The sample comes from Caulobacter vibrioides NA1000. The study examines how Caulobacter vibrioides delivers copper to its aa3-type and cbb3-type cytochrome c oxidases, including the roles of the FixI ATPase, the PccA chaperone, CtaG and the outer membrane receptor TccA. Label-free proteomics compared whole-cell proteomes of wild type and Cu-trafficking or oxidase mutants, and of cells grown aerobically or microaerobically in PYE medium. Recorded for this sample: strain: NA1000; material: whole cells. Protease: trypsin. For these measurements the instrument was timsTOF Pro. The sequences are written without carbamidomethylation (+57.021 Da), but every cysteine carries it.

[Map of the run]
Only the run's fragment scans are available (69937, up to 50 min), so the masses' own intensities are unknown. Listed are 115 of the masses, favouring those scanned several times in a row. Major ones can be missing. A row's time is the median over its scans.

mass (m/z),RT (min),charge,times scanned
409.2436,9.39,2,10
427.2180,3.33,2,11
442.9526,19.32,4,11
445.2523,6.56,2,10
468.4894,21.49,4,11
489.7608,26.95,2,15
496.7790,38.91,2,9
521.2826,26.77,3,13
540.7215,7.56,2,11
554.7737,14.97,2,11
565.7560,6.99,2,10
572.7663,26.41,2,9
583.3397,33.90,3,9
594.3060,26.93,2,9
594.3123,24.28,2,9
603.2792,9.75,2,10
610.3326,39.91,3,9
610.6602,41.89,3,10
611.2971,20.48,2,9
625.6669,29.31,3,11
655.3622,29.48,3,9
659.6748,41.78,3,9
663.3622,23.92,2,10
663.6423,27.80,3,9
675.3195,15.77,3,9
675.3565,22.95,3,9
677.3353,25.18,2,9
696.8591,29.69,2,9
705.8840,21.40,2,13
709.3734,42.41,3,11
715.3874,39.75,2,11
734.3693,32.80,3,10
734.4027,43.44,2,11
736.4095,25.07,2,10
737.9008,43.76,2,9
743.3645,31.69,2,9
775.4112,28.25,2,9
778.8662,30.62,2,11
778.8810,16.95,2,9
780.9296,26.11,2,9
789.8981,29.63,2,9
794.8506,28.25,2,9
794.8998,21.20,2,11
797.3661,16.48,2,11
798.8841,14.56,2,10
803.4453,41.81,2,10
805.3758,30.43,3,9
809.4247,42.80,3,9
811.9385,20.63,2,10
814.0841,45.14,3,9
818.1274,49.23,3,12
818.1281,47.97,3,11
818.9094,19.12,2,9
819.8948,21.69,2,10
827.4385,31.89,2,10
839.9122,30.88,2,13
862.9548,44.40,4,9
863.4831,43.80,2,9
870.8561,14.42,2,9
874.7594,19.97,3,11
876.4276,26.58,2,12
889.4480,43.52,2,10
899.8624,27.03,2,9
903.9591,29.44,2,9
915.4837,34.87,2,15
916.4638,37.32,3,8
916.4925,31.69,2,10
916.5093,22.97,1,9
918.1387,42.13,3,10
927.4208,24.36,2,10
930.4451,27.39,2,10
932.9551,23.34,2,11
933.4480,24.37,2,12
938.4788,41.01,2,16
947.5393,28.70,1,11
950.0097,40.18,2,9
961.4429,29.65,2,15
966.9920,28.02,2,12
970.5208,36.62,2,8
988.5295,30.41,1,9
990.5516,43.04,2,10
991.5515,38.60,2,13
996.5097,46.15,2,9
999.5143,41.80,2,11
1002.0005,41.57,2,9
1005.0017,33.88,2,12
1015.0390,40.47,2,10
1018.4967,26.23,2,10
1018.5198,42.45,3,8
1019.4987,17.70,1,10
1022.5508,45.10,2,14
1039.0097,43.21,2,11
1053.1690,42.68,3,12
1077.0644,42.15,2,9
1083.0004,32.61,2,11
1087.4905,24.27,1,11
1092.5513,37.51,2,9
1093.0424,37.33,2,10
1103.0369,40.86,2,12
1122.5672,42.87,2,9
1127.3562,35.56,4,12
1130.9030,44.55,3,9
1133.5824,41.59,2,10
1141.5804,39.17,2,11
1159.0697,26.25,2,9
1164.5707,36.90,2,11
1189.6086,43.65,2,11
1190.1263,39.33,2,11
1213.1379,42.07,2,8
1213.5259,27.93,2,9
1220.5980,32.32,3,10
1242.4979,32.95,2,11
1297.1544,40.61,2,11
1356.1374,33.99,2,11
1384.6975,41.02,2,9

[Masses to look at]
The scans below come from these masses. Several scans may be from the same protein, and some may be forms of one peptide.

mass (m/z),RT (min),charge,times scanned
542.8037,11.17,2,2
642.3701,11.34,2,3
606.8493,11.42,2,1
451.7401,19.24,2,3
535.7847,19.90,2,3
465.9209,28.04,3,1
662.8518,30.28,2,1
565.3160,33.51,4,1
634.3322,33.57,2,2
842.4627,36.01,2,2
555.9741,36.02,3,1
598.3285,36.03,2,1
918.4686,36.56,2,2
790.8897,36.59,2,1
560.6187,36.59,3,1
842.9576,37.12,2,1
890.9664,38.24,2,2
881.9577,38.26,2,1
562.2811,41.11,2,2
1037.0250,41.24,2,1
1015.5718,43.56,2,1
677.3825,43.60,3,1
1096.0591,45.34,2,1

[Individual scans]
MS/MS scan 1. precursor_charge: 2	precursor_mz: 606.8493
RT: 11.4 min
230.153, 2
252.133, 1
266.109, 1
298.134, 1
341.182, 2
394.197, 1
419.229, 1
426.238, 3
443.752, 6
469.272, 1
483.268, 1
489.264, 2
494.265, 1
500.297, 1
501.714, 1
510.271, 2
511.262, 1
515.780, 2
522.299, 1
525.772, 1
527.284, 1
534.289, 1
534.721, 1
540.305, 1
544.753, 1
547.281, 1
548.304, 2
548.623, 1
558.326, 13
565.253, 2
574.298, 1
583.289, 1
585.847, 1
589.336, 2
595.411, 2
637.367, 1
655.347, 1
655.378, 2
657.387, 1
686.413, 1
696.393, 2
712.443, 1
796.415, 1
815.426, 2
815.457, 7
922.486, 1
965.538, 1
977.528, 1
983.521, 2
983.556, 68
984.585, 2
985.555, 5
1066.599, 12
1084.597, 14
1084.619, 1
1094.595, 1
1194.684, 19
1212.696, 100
Proposed sequence: KTPAEKPATAAK, 99%
Fragment annotation: prec at 1212.696; y10 at 983.556; y11 at 1084.597; y6 at 558.326; b11 at 1066.599; y8 at 815.457; y9^2+ at 443.752; internal PAEK at 426.238; b2 at 230.153; b6 at 655.378; internal PATA at 341.182; y10-H2O^2+ at 483.268; y11-NH3^2+ at 534.289; y6-H2O at 540.305; b10-H2O at 977.528; y10-H2O at 965.538; y7 at 686.413; b5 at 527.284; b6-H2O at 637.367

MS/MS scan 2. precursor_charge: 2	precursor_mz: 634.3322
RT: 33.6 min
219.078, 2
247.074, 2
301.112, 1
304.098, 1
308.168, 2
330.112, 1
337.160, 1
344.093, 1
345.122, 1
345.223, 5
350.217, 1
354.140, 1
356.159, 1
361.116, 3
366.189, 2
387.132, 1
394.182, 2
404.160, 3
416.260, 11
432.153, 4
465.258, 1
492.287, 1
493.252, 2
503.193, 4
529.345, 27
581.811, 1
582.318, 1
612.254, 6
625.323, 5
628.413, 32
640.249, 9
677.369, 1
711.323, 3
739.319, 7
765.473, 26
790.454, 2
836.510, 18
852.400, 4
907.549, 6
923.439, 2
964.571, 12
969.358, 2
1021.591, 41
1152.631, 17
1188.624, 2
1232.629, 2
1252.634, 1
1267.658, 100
Proposed sequence: DMGGAAHVLALGR, 99%
Fragment annotation: prec at 1267.658; y11 at 1021.591; y6 at 628.413; y5 at 529.345; y7 at 765.473; y8 at 836.510; y12 at 1152.631; y10 at 964.571; y4 at 416.260; b7 at 640.249; b8 at 739.319; a7 at 612.254; y9 at 907.549; prec-H2O^2+ at 625.323; y3 at 345.223; b6 at 503.193; b9 at 852.400; b5 at 432.153; b4 at 361.116; a8 at 711.323; a5 at 404.160; a2 at 219.078; b2 at 247.074; b10 at 923.439; b3 at 304.098; internal HVL at 350.217; internal GAAH at 337.160

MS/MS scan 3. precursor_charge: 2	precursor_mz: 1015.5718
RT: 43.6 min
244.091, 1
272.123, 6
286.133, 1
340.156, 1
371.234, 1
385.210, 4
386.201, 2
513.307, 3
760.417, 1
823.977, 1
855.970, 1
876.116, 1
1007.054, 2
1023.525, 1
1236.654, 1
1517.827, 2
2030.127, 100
Proposed sequence: AAELKPALTLDFATLTGAAR, 90%
Fragment annotation: prec at 2030.127; b3 at 272.123; b4 at 385.210; b5 at 513.307; y15 at 1517.827; prec-NH3^2+ at 1007.054; y12 at 1236.654; y8 at 760.417

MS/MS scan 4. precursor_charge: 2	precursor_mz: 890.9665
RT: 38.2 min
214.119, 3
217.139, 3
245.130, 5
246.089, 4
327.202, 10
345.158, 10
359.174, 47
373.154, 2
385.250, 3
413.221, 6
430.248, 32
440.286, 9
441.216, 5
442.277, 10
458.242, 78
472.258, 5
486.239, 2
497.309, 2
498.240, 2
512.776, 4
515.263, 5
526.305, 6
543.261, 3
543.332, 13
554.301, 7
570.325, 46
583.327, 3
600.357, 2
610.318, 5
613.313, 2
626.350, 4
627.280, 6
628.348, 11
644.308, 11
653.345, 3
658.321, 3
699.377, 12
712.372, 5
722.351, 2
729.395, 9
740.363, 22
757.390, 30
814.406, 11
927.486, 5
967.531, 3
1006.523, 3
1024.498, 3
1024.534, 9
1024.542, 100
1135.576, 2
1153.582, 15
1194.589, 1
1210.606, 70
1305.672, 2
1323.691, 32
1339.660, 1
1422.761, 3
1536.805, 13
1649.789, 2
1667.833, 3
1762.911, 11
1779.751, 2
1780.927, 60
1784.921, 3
Proposed sequence: IMNVIGEPIDEQGPIR, 99%
Fragment annotation: y9 at 1024.542; b4 at 458.242; y11 at 1210.606; prec at 1780.927; b3 at 359.174; y12 at 1323.691; a4 at 430.248; b7 at 757.390; b7-NH3 at 740.363; y10 at 1153.582; y14 at 1536.805; y6 at 699.377; b6 at 628.348; y7 at 814.406; internal MNV at 345.158; y4 at 442.277; internal NVI at 327.202; a7 at 729.395; b5-NH3 at 554.301; b2 at 245.130; y8 at 927.486; b4-NH3 at 441.216; internal MN at 246.089; y9^2+ at 512.776; y13 at 1422.761; y12-H2O^2+ at 653.345; y15 at 1667.833; y9-H2O at 1006.523; a2 at 217.139; b9 at 967.531; internal NV at 214.119; a6 at 600.357; y10-H2O at 1135.576; y12-H2O at 1305.672; b12 at 1339.660

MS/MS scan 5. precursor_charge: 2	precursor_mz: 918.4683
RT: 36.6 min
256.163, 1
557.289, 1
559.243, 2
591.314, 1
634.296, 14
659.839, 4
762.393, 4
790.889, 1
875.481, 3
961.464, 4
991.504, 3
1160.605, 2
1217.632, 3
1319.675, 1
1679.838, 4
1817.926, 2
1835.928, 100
Proposed sequence: GVVFDTGGLDIKPSSGMR, 70%; alternatively GVVFDTGGLDIKPSAGM[Oxidation]R, 20%
Another sequence also explains some of the peaks.
Fragment annotation, taking the likeliest candidate: prec at 1835.928; y6 at 634.296; y7 at 762.393; y16 at 1679.838; y13^2+ at 659.839; b10 at 961.464; y8 at 875.481; y12 at 1217.632; y11 at 1160.605; b3 at 256.163; y15^2+ at 790.889

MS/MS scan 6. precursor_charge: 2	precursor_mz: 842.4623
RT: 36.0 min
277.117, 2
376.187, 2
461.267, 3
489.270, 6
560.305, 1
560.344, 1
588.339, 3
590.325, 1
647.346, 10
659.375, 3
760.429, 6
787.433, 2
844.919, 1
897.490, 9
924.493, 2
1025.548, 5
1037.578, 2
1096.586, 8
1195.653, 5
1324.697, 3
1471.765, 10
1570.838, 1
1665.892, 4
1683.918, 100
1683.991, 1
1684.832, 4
Proposed sequence: LVFEVAQHLGQSTVR, 99%
Fragment annotation: prec at 1683.918; y6 at 647.346; y13 at 1471.765; y8 at 897.490; y10 at 1096.586; y7 at 760.429; b4 at 489.270; y9 at 1025.548; y11 at 1195.653; y12 at 1324.697; b5 at 588.339; b6 at 659.375; b7 at 787.433; b9 at 1037.578; internal VFE at 376.187; b8 at 924.493; y14 at 1570.838; a5 at 560.344; y5 at 590.325

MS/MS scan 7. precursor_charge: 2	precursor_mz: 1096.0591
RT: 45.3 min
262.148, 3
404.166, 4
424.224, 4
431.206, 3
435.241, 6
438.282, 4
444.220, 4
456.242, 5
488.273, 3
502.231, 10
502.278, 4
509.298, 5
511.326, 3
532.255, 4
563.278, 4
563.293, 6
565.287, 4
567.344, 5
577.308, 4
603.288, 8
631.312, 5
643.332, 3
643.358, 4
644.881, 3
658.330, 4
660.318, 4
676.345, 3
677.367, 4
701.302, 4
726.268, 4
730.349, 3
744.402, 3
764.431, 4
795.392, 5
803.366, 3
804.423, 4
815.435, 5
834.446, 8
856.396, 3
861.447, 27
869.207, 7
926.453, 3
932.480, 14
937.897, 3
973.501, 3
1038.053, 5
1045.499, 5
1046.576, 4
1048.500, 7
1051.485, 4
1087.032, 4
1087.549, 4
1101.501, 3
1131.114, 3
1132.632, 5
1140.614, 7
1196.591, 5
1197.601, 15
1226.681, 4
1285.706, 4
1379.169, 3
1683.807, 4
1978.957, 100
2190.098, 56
Proposed sequence: VIPFWTADDTLAGQIETASR, 99%
Fragment annotation: y18 at 1978.957; y8 at 861.447; y9 at 932.480; internal PFWTA at 603.288; b7 at 815.435; b9 at 1045.499; y12^2+ at 631.312; b5 at 643.358; y11-NH3^2+ at 565.287; y7 at 804.423; prec-H2O^2+ at 1087.032; y5 at 563.278; prec-NH3^2+ at 1087.549; internal PFWT at 532.255; b6 at 744.402; y2 at 262.148; internal PFW at 431.206

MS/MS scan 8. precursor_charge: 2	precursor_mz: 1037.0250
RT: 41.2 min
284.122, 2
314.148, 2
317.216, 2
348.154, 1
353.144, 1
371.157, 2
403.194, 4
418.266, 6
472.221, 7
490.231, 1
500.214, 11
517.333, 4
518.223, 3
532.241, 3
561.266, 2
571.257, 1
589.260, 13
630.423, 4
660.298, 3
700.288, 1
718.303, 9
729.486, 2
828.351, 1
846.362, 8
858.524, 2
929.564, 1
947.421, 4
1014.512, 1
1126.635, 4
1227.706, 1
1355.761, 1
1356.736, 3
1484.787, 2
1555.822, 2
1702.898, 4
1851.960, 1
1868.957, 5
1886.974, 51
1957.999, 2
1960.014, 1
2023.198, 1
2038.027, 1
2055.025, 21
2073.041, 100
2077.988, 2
Proposed sequence: DAPSFAEQTNT[Dehydrated]AEVLVTGIK, 85%
Fragment annotation: prec at 2073.041; y18 at 1886.974; b6 at 589.260; b5-H2O at 500.214; b7 at 718.303; b8 at 846.362; y4 at 418.266; y18-H2O at 1868.957; y16 at 1702.898; internal APSF at 403.194; y6 at 630.423; y11 at 1126.635; y5 at 517.333; b9 at 947.421; internal PSFAE at 532.241; internal PSFAEQ at 660.298; b5 at 518.223; b4 at 371.157; y15 at 1555.822; y3 at 317.216; y14 at 1484.787; b3 at 284.122; y8 at 858.524; y7 at 729.486; a6 at 561.266; y19 at 1957.999; internal FAE at 348.154; a5 at 490.231; y12 at 1227.706; b6-H2O at 571.257; y9 at 929.564; b8-H2O at 828.351; b7-H2O at 700.288; b4-H2O at 353.144; y13 at 1355.761

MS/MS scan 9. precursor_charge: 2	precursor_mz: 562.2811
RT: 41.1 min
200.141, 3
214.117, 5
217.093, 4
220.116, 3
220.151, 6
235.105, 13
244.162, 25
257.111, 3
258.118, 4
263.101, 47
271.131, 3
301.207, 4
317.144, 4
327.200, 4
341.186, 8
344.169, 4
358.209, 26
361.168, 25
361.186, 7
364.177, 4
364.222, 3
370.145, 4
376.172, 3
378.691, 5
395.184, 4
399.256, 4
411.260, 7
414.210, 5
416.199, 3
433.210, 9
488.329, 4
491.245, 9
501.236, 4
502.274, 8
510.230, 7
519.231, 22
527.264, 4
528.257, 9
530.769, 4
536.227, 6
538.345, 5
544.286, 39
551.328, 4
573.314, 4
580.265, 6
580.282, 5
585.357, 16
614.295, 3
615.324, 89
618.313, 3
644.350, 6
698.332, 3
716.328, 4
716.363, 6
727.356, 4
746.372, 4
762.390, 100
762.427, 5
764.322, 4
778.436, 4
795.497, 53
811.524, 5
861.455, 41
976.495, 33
Proposed sequence: FDVFAWNPK, 99%
Fragment annotation: y6 at 762.390; y5 at 615.324; b2 at 263.101; y7 at 861.455; y4 at 544.286; y8 at 976.495; y3 at 358.209; y2 at 244.162; internal FAWN at 519.231; a2 at 235.105; internal DVFA at 433.210; y3-NH3 at 341.186; b5 at 580.282; y4-NH3 at 527.264

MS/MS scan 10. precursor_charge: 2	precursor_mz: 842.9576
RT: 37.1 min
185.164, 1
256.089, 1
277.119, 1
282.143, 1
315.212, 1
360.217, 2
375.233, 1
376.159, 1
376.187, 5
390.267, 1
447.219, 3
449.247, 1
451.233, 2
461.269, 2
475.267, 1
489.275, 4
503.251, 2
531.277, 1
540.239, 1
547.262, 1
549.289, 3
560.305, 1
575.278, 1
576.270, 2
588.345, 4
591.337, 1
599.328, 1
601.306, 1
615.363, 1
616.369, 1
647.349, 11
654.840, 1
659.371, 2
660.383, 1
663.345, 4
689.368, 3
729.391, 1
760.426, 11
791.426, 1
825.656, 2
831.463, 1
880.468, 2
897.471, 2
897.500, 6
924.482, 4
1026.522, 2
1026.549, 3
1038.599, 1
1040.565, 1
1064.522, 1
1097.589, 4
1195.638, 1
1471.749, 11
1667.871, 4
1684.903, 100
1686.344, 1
Compared with scan 6, this peptide measures about 0.99 Da heavier. Shared peaks include that scan's b4, b5, b6, y6, y7 and y8. Moved by the same mass: scan 6's y9 to 1026.522, y10 to 1097.589.
Proposed sequence: LVFEVAQ[Deamidated]HLGQSTVR, 98%
Fragment annotation: prec at 1684.903; y7 at 760.426; y6 at 647.349; y8 at 897.500; internal VFE at 376.187; y12^2+ at 663.345; b5 at 588.345; y10 at 1097.589; b4 at 489.275; y10^2+ at 549.289; internal AQ[Deamidated]HL at 451.233; y9 at 1026.522; y8-NH3 at 880.468; b6 at 659.371; y3 at 375.233; a2 at 185.164; y8^2+ at 449.247; y12-NH3^2+ at 654.840

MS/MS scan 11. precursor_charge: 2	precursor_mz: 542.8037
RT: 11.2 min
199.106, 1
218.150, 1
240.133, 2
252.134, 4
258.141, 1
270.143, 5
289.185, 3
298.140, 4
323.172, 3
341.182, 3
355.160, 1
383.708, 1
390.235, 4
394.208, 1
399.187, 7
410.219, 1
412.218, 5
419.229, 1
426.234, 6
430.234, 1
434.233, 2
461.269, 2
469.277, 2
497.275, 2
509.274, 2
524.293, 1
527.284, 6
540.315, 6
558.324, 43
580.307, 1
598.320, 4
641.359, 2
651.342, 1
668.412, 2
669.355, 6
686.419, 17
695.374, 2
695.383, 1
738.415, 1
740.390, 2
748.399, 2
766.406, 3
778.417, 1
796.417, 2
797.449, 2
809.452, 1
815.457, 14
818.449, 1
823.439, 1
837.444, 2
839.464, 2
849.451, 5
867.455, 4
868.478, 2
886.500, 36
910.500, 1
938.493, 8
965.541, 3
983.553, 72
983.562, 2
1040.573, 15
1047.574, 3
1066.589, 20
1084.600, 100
Relative to scan 1, the neutral mass is about 128.09 Da lighter. Recurring here: that scan's y6, y7, y8 and y10. Moved by the same mass: scan 1's b5 to 399.187 (b4 here), b6 to 527.284 (b5 here), b11 to 938.493 (b10 here).
Proposed sequence: TPAEKPATAAK, 99%
Fragment annotation: prec at 1084.600; y10 at 983.553; y6 at 558.324; y9 at 886.500; y7 at 686.419; y8 at 815.457; b10 at 938.493; b4 at 399.187; b5 at 527.284; internal PAEK at 426.234; y6-H2O at 540.315; b3 at 270.143; b9-H2O at 849.451; internal PATAA at 412.218; internal PAE at 298.140; y4 at 390.235; b9 at 867.455; b3-H2O at 252.134; internal PATA at 341.182; y10-H2O at 965.541; y3 at 289.185; y5 at 461.269; y9-H2O at 868.478; a9 at 839.464; y8-H2O at 797.449; b5-H2O at 509.274; b8 at 796.417; b7 at 695.374; y7-H2O at 668.412; b9^2+ at 434.233; b2 at 199.106; y2 at 218.150; b8-H2O at 778.417; a10 at 910.500

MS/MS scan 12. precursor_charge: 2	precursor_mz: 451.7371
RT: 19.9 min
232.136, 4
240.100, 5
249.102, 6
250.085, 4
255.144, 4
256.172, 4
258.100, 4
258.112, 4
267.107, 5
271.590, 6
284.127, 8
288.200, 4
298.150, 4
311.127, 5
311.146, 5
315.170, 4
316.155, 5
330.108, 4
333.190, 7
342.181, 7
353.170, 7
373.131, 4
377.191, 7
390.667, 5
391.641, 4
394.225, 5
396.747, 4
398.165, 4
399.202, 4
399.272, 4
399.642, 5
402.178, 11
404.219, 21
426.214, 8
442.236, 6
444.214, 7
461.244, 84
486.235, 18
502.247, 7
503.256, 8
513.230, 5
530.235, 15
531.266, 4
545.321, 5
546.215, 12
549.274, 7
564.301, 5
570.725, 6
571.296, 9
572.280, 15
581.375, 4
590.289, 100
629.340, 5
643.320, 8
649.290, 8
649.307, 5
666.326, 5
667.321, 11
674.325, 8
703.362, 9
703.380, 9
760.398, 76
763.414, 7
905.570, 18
Proposed sequence: AAGLEGATGR, 99%
Fragment annotation: y6 at 590.289; y5 at 461.244; y8 at 760.398; y4 at 404.219; y6-H2O at 572.280; y7 at 703.380; y3 at 333.190; y5-NH3 at 444.214; b5 at 442.236

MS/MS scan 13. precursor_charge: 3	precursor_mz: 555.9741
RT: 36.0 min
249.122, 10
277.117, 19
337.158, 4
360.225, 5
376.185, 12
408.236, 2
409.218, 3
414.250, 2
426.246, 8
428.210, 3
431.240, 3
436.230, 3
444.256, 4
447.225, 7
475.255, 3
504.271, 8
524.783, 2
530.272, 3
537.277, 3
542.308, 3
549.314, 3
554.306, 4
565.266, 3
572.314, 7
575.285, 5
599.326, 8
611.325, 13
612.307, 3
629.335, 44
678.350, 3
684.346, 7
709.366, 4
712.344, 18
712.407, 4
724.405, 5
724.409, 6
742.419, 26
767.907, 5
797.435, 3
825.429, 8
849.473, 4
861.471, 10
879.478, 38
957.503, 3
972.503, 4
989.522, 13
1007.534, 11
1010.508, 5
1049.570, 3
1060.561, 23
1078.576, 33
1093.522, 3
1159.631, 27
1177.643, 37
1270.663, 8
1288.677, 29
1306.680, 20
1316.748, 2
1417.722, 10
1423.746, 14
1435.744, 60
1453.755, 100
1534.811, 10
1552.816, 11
Proposed sequence: LVFEVAQHLGQST[Dehydrated]VR, 50%; alternatively LVFEVAQHLGQS[Dehydrated]TVR, 40%
These differ only in where the modification sits.
Fragment annotation, taking the likeliest candidate: y13 at 1453.755; y13-H2O at 1435.744; y6 at 629.335; y8 at 879.478; y11 at 1177.643; y10 at 1078.576; y12-H2O at 1288.677; y11-H2O at 1159.631; y7 at 742.419; y10-H2O at 1060.561; y12 at 1306.680; internal FE at 277.117; y9-H2O at 989.522; y6-H2O at 611.325; internal VFE at 376.185; y9 at 1007.534; y14 at 1552.816; y8-H2O at 861.471; y14-H2O at 1534.811; internal FE-CO at 249.122; y4-H2O at 426.246; y9^2+ at 504.271; y5 at 572.314; internal FEVA at 447.225; y7-H2O at 724.409; b3 at 360.225; y14-H2O^2+ at 767.907; y4 at 444.256; internal AQH at 337.158; y5-H2O at 554.306; internal EVAQ at 428.210; y12^3+ at 436.230; y6-NH3 at 612.307; internal VFEV at 475.255; y8-H2O^2+ at 431.240

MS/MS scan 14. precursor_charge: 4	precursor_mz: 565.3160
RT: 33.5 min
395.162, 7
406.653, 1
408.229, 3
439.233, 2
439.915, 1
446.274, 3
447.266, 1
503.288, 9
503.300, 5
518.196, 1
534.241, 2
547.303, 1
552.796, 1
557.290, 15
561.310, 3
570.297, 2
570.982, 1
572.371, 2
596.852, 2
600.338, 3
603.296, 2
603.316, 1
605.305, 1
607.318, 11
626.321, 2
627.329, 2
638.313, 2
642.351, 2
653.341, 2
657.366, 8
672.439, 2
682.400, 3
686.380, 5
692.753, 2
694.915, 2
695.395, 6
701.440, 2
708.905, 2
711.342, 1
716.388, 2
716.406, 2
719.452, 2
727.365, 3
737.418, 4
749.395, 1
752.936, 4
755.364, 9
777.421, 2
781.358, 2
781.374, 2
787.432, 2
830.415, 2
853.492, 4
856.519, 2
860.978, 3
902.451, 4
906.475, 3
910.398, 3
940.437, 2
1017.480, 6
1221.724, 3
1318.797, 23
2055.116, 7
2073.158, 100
Proposed sequence: GQPVRDTGEPIRVPVGPGTLGR, 99%
Fragment annotation: y20 at 2073.158; y13 at 1318.797; y5 at 503.288; y7 at 657.366; y20-H2O at 2055.116; y9 at 853.492; y15^2+ at 752.936; y6 at 600.338; y12 at 1221.724; y4 at 446.274; y17^2+ at 860.978; b9 at 940.437; b6 at 653.341

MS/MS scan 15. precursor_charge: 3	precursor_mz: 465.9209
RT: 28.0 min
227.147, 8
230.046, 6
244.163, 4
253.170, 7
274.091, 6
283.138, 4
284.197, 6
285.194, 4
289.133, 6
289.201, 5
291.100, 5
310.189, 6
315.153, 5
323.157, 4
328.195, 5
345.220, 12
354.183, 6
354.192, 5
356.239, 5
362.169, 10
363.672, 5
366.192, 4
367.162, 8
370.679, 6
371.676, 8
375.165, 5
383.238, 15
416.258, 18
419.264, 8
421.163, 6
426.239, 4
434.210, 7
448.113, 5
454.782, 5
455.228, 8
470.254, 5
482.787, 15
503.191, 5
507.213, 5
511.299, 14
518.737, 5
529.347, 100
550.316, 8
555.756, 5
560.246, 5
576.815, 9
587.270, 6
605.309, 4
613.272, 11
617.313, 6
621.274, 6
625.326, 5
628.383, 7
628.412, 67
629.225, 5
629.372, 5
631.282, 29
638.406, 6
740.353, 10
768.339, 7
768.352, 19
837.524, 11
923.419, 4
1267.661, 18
Compared with scan 2, the neutral mass is about 128.09 Da heavier. Shared peaks include scan 2's y3, y4, y5 and y6. Moved by the same mass: scan 2's b2 to 375.165 (b3 here), b5 to 560.246 (b6 here), b6 to 631.282 (b7 here), b7 to 768.352 (b8 here).
Proposed sequence: KDMGGAAHVLALGR, 99%
Fragment annotation: y5 at 529.347; y6 at 628.412; b7 at 631.282; b8 at 768.352; y4 at 416.258; y13 at 1267.661; y10^2+ at 482.787; y7^2+ at 383.238; y11^2+ at 511.299; y3 at 345.220; b7-H2O at 613.272; a8 at 740.353; y12^2+ at 576.815; b9^2+ at 434.210; internal VLA at 284.197; b6 at 560.246; b3 at 375.165; y3-NH3 at 328.195; y13-H2O^2+ at 625.326

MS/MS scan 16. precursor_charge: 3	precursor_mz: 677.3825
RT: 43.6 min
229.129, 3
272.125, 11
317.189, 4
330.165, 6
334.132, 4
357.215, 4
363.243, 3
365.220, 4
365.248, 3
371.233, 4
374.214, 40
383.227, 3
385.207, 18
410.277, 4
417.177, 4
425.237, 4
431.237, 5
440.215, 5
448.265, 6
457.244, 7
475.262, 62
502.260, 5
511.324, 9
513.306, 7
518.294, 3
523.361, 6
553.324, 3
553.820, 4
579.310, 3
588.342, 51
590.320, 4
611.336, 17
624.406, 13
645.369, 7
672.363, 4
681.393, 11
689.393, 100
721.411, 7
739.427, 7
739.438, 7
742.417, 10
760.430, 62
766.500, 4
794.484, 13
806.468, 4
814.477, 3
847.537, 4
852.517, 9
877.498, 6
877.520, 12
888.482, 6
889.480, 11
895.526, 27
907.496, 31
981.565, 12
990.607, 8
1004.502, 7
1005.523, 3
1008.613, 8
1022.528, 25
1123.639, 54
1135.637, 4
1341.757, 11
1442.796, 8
The same neutral mass as scan 3, at another charge and at about the same time. Recurring here: scan 3's b3, b4, b5 and y8.
Proposed sequence: AAELKPALTLDFATLTGAAR, 99%
Fragment annotation: y7 at 689.393; y8 at 760.430; y5 at 475.262; b11 at 1123.639; y6 at 588.342; y4 at 374.214; y9 at 907.496; b9 at 895.526; y10 at 1022.528; b4 at 385.207; internal PALTLD at 611.336; b8 at 794.484; b9-H2O at 877.520; y9-H2O at 889.480; b3 at 272.125; b7 at 681.393; b13 at 1341.757; y8-H2O at 742.417; b10-H2O at 990.607; b10 at 1008.613; b14 at 1442.796; y5-H2O at 457.244; b5 at 513.306; y10-H2O at 1004.502; internal TLD at 330.165; b9^2+ at 448.265; y7-NH3 at 672.363; a4 at 357.215; b11-H2O^2+ M+1 at 553.820; y3 at 317.189; internal LKPA at 410.277; b11-H2O^2+ at 553.324; y2-NH3 at 229.129; internal PALT at 383.227

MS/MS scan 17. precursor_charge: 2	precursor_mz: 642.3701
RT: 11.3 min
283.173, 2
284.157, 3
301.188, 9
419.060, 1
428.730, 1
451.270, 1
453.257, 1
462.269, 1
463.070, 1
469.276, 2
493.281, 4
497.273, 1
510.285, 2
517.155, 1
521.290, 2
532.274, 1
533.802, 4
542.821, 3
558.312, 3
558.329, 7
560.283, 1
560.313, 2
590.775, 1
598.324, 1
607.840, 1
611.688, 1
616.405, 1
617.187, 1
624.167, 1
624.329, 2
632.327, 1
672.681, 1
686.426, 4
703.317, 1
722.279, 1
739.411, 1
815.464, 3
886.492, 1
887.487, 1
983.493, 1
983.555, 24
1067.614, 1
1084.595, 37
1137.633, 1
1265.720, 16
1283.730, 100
Against scan 1, the neutral mass is about 71.04 Da heavier. Recurring here: scan 1's y6, y7, y8, y10 and y11. Shifted by that mass: that scan's b2 to 301.188 (b3 here), b5 to 598.324 (b6 here), b11 to 1137.633 (b12 here).
Proposed sequence: AKTPAEKPATAAK, 99%
Fragment annotation: prec at 1283.730; y11 at 1084.595; y10 at 983.555; b3 at 301.188; y6 at 558.329; b11^2+ at 533.802; y7 at 686.426; b3-NH3 at 284.157; y8 at 815.464; b3-H2O at 283.173; b12-H2O^2+ at 560.313; b5 at 469.276; b12 at 1137.633; b6 at 598.324; y9 at 886.492; b5-H2O at 451.270

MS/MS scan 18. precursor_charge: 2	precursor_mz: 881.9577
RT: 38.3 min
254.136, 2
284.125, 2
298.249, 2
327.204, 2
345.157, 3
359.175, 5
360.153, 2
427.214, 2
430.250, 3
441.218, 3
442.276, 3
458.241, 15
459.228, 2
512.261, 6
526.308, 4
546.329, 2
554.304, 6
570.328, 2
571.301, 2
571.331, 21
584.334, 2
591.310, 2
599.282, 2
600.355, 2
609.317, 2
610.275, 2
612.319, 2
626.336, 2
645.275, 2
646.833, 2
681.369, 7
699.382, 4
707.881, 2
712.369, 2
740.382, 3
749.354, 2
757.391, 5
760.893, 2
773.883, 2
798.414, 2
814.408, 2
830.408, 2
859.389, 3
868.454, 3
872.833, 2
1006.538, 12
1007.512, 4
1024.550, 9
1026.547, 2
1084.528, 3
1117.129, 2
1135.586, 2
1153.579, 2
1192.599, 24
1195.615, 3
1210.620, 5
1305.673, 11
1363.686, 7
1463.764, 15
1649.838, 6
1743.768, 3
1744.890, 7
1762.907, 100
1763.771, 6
Proposed sequence: not identified

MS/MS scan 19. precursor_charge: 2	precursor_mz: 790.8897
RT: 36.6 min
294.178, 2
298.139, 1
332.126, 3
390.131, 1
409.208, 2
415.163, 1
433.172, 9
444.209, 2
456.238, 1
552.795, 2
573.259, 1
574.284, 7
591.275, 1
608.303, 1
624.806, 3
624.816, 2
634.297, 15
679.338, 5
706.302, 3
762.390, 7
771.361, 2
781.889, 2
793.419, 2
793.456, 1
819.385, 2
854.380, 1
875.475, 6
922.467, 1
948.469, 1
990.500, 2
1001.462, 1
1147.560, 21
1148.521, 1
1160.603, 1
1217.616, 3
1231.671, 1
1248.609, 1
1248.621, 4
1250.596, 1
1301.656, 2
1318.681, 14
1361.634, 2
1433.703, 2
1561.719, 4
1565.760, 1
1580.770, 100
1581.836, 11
Proposed sequence: FDTGGLDIKPSSGMR, 99%
Fragment annotation: prec at 1580.770; y6 at 634.297; y13 at 1318.681; y7 at 762.390; y8 at 875.475; b7 at 706.302; y12 at 1217.616; b8 at 819.385; prec-H2O^2+ at 781.889; y14 at 1433.703; y9 at 990.500; y13-NH3 at 1301.656; y11 at 1160.603; b6 at 591.275; b6-H2O at 573.259

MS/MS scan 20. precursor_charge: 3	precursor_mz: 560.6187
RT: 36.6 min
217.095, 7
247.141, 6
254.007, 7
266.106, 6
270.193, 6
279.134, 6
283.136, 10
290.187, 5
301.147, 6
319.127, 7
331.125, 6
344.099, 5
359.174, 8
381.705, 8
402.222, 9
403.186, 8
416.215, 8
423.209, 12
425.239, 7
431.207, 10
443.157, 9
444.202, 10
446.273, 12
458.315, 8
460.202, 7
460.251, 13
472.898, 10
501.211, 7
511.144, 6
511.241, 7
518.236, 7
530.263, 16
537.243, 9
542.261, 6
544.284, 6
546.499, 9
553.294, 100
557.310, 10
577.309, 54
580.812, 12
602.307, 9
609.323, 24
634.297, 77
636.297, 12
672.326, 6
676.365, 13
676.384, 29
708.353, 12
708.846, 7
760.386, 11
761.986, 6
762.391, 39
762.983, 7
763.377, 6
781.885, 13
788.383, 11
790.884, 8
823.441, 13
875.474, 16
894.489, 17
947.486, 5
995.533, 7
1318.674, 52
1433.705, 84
Relative to scan 19, the neutral mass is about 99.07 Da heavier. The peaks in common include scan 19's y6, y7, y8, y13 and y14.
Proposed sequence: VFDTGGLDIKPSSGMR, 99%
Fragment annotation: y14 at 1433.705; y6 at 634.297; y13 at 1318.674; y7 at 762.391; y12^2+ at 609.323; y8 at 875.474; y15-H2O^2+ at 781.885; y11^2+ at 580.812; y14-H2O^2+ at 708.353; y5 at 537.243; y15^2+ at 790.884; y4-NH3^2+ at 217.095; y14-NH3^2+ at 708.846; b7-H2O at 672.326; b2 at 247.141; internal DTGG at 331.125

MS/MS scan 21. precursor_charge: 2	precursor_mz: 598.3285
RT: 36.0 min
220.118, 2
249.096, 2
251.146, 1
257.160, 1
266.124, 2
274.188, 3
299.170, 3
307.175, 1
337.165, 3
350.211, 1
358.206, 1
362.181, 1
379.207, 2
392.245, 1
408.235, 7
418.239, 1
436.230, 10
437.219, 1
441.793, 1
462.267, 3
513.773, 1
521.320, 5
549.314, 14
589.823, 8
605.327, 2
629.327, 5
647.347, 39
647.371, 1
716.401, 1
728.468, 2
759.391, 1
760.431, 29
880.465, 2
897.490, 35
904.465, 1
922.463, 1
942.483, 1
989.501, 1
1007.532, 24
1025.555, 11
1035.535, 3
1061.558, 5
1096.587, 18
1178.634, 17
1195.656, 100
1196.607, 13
Against scan 6, this peptide measures about 488.27 Da lighter. Recurring here: scan 6's y6, y7, y8, y9 and y10. Shifted by that mass: scan 6's b7 to 299.170 (b3 here), b8 to 436.230 (b4 here), b9 to 549.314 (b5 here).
Proposed sequence: VAQHLGQSTVR, 99%
Fragment annotation: prec at 1195.656; y6 at 647.347; y8 at 897.490; y7 at 760.431; y9-H2O at 1007.532; y10 at 1096.587; b5 at 549.314; y9 at 1025.555; b4 at 436.230; prec-NH3^2+ at 589.823; a4 at 408.235; a5 at 521.320; y4 at 462.267; internal AQH at 337.165; b3 at 299.170; y2 at 274.188; y8-NH3 at 880.465; internal QHL at 379.207; internal QH at 266.124; y2-NH3 at 257.160; b9-H2O at 904.465; y3-NH3 at 358.206

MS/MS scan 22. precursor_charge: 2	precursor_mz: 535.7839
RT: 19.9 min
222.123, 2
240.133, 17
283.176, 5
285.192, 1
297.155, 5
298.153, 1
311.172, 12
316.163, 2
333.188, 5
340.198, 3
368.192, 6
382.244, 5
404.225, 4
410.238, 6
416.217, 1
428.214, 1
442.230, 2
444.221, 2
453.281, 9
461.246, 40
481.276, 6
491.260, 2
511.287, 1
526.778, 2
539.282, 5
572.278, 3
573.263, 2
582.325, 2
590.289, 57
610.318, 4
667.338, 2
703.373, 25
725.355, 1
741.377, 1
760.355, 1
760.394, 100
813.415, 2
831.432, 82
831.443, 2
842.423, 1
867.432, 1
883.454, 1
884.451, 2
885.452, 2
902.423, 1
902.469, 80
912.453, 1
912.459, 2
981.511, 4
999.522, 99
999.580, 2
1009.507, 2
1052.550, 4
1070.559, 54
Against scan 12, this peptide measures about 168.09 Da heavier. Recurring here: that scan's y3, y4, y5, y6, y7 and y8. Moved by the same mass: scan 12's b5 to 610.318 (b7 here).
Proposed sequence: APAAGLEGATGR, 99%
Fragment annotation: y8 at 760.394; y11 at 999.522; y9 at 831.432; y10 at 902.469; y6 at 590.289; prec at 1070.559; y5 at 461.246; y7 at 703.373; b3 at 240.133; b4 at 311.172; a6 at 453.281; internal PAAGL at 410.238; b6 at 481.276; b5 at 368.192; a4 at 283.176; internal PAAG at 297.155; y3 at 333.188; internal PAAGLE at 539.282; b7 at 610.318; y4 at 404.225; y11-H2O at 981.511; y6-H2O at 572.278; a5 at 340.198; prec-H2O^2+ at 526.778; y11-H2O^2+ at 491.260; y10-H2O M+1 at 885.452; b8 at 667.338; y9-H2O at 813.415; y10-H2O at 884.451; b3-H2O at 222.123; y5-NH3 at 444.221; y3-NH3 at 316.163; y6-NH3 at 573.263; a7 at 582.325; y9^2+ at 416.217

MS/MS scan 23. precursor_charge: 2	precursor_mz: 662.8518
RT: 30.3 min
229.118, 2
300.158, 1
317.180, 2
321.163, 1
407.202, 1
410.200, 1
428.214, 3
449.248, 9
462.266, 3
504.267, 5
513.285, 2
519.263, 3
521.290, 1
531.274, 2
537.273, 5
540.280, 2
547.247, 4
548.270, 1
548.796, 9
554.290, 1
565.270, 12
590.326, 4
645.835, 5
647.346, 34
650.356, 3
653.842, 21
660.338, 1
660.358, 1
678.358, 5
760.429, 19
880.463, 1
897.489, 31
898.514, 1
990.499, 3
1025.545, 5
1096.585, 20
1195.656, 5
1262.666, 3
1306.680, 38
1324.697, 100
Relative to scan 21, this peptide measures about 129.05 Da heavier. Recurring here: that scan's y4, y6, y7, y8, y9 and y10. Shifted by that mass: that scan's b3 to 428.214 (b4 here), b4 to 565.270 (b5 here), b5 to 678.358 (b6 here).
Proposed sequence: EVAQHLGQSTVR, 99%
Fragment annotation: prec at 1324.697; y6 at 647.346; y8 at 897.489; prec-H2O^2+ at 653.842; y10 at 1096.585; y7 at 760.429; b5 at 565.270; y10^2+ at 548.796; y8^2+ at 449.248; y9 at 1025.545; b6 at 678.358; y11 at 1195.656; y5 at 590.326; y4 at 462.266; b4 at 428.214; y10-NH3^2+ at 540.280; b2 at 229.118; y8-NH3 at 880.463; b3 at 300.158; b4-H2O at 410.200

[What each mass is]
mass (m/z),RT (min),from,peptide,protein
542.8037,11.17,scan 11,TPAEKPATAAK,atpD
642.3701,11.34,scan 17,AKTPAEKPATAAK,atpD
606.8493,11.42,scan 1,KTPAEKPATAAK,atpD
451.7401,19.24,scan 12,AAGLEGATGR,atpD
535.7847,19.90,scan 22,APAAGLEGATGR,atpD
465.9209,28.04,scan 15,KDMGGAAHVLALGR,Leucyl aminopeptidase (A0A0H3CDR6)
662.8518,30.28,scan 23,EVAQHLGQSTVR,atpD
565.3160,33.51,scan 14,GQPVRDTGEPIRVPVGPGTLGR,atpD
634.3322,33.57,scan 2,DMGGAAHVLALGR,Leucyl aminopeptidase (A0A0H3CDR6)
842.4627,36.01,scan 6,LVFEVAQHLGQSTVR,atpD
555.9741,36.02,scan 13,LVFEVAQHLGQST[Dehydrated]VR (site uncertain),atpD
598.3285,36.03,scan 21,VAQHLGQSTVR,atpD
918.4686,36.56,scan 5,GVVFDTGGLDIKPSSGMR (uncertain),"Leucyl aminopeptidase (A0A0H3CDR6), if the peptide is right"
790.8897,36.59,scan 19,FDTGGLDIKPSSGMR,Leucyl aminopeptidase (A0A0H3CDR6)
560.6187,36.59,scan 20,VFDTGGLDIKPSSGMR,Leucyl aminopeptidase (A0A0H3CDR6)
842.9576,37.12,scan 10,LVFEVAQ[Deamidated]HLGQSTVR,atpD
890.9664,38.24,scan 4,IMNVIGEPIDEQGPIR,atpD
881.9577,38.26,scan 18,unknown,-
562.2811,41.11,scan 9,FDVFAWNPK,Leucyl aminopeptidase (A0A0H3CDR6)
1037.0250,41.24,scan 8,DAPSFAEQTNT[Dehydrated]AEVLVTGIK,atpD
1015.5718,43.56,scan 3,AAELKPALTLDFATLTGAAR,Leucyl aminopeptidase (A0A0H3CDR6)
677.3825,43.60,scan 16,AAELKPALTLDFATLTGAAR,Leucyl aminopeptidase (A0A0H3CDR6)
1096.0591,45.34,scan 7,VIPFWTADDTLAGQIETASR,Leucyl aminopeptidase (A0A0H3CDR6)

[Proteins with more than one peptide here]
- Scans 1, 4, 6, 8, 10, 11, 12, 13, 14, 17, 21, 22 and 23: 11 peptides of ATP synthase subunit beta (atpD, Q9A2V9). These scans cover residues 2-14, 55-66, 101-115, 128-165 and 175-194 of its 539 residues.
- Scans 2, 3, 7, 9, 15, 16, 19 and 20: 7 peptides of Leucyl aminopeptidase (CCNA_03032, A0A0H3CDR6). These scans cover residues 235-250, 254-267, 328-347, 354-373 and 431-439 of its 466 residues. Scan 5 may belong here too.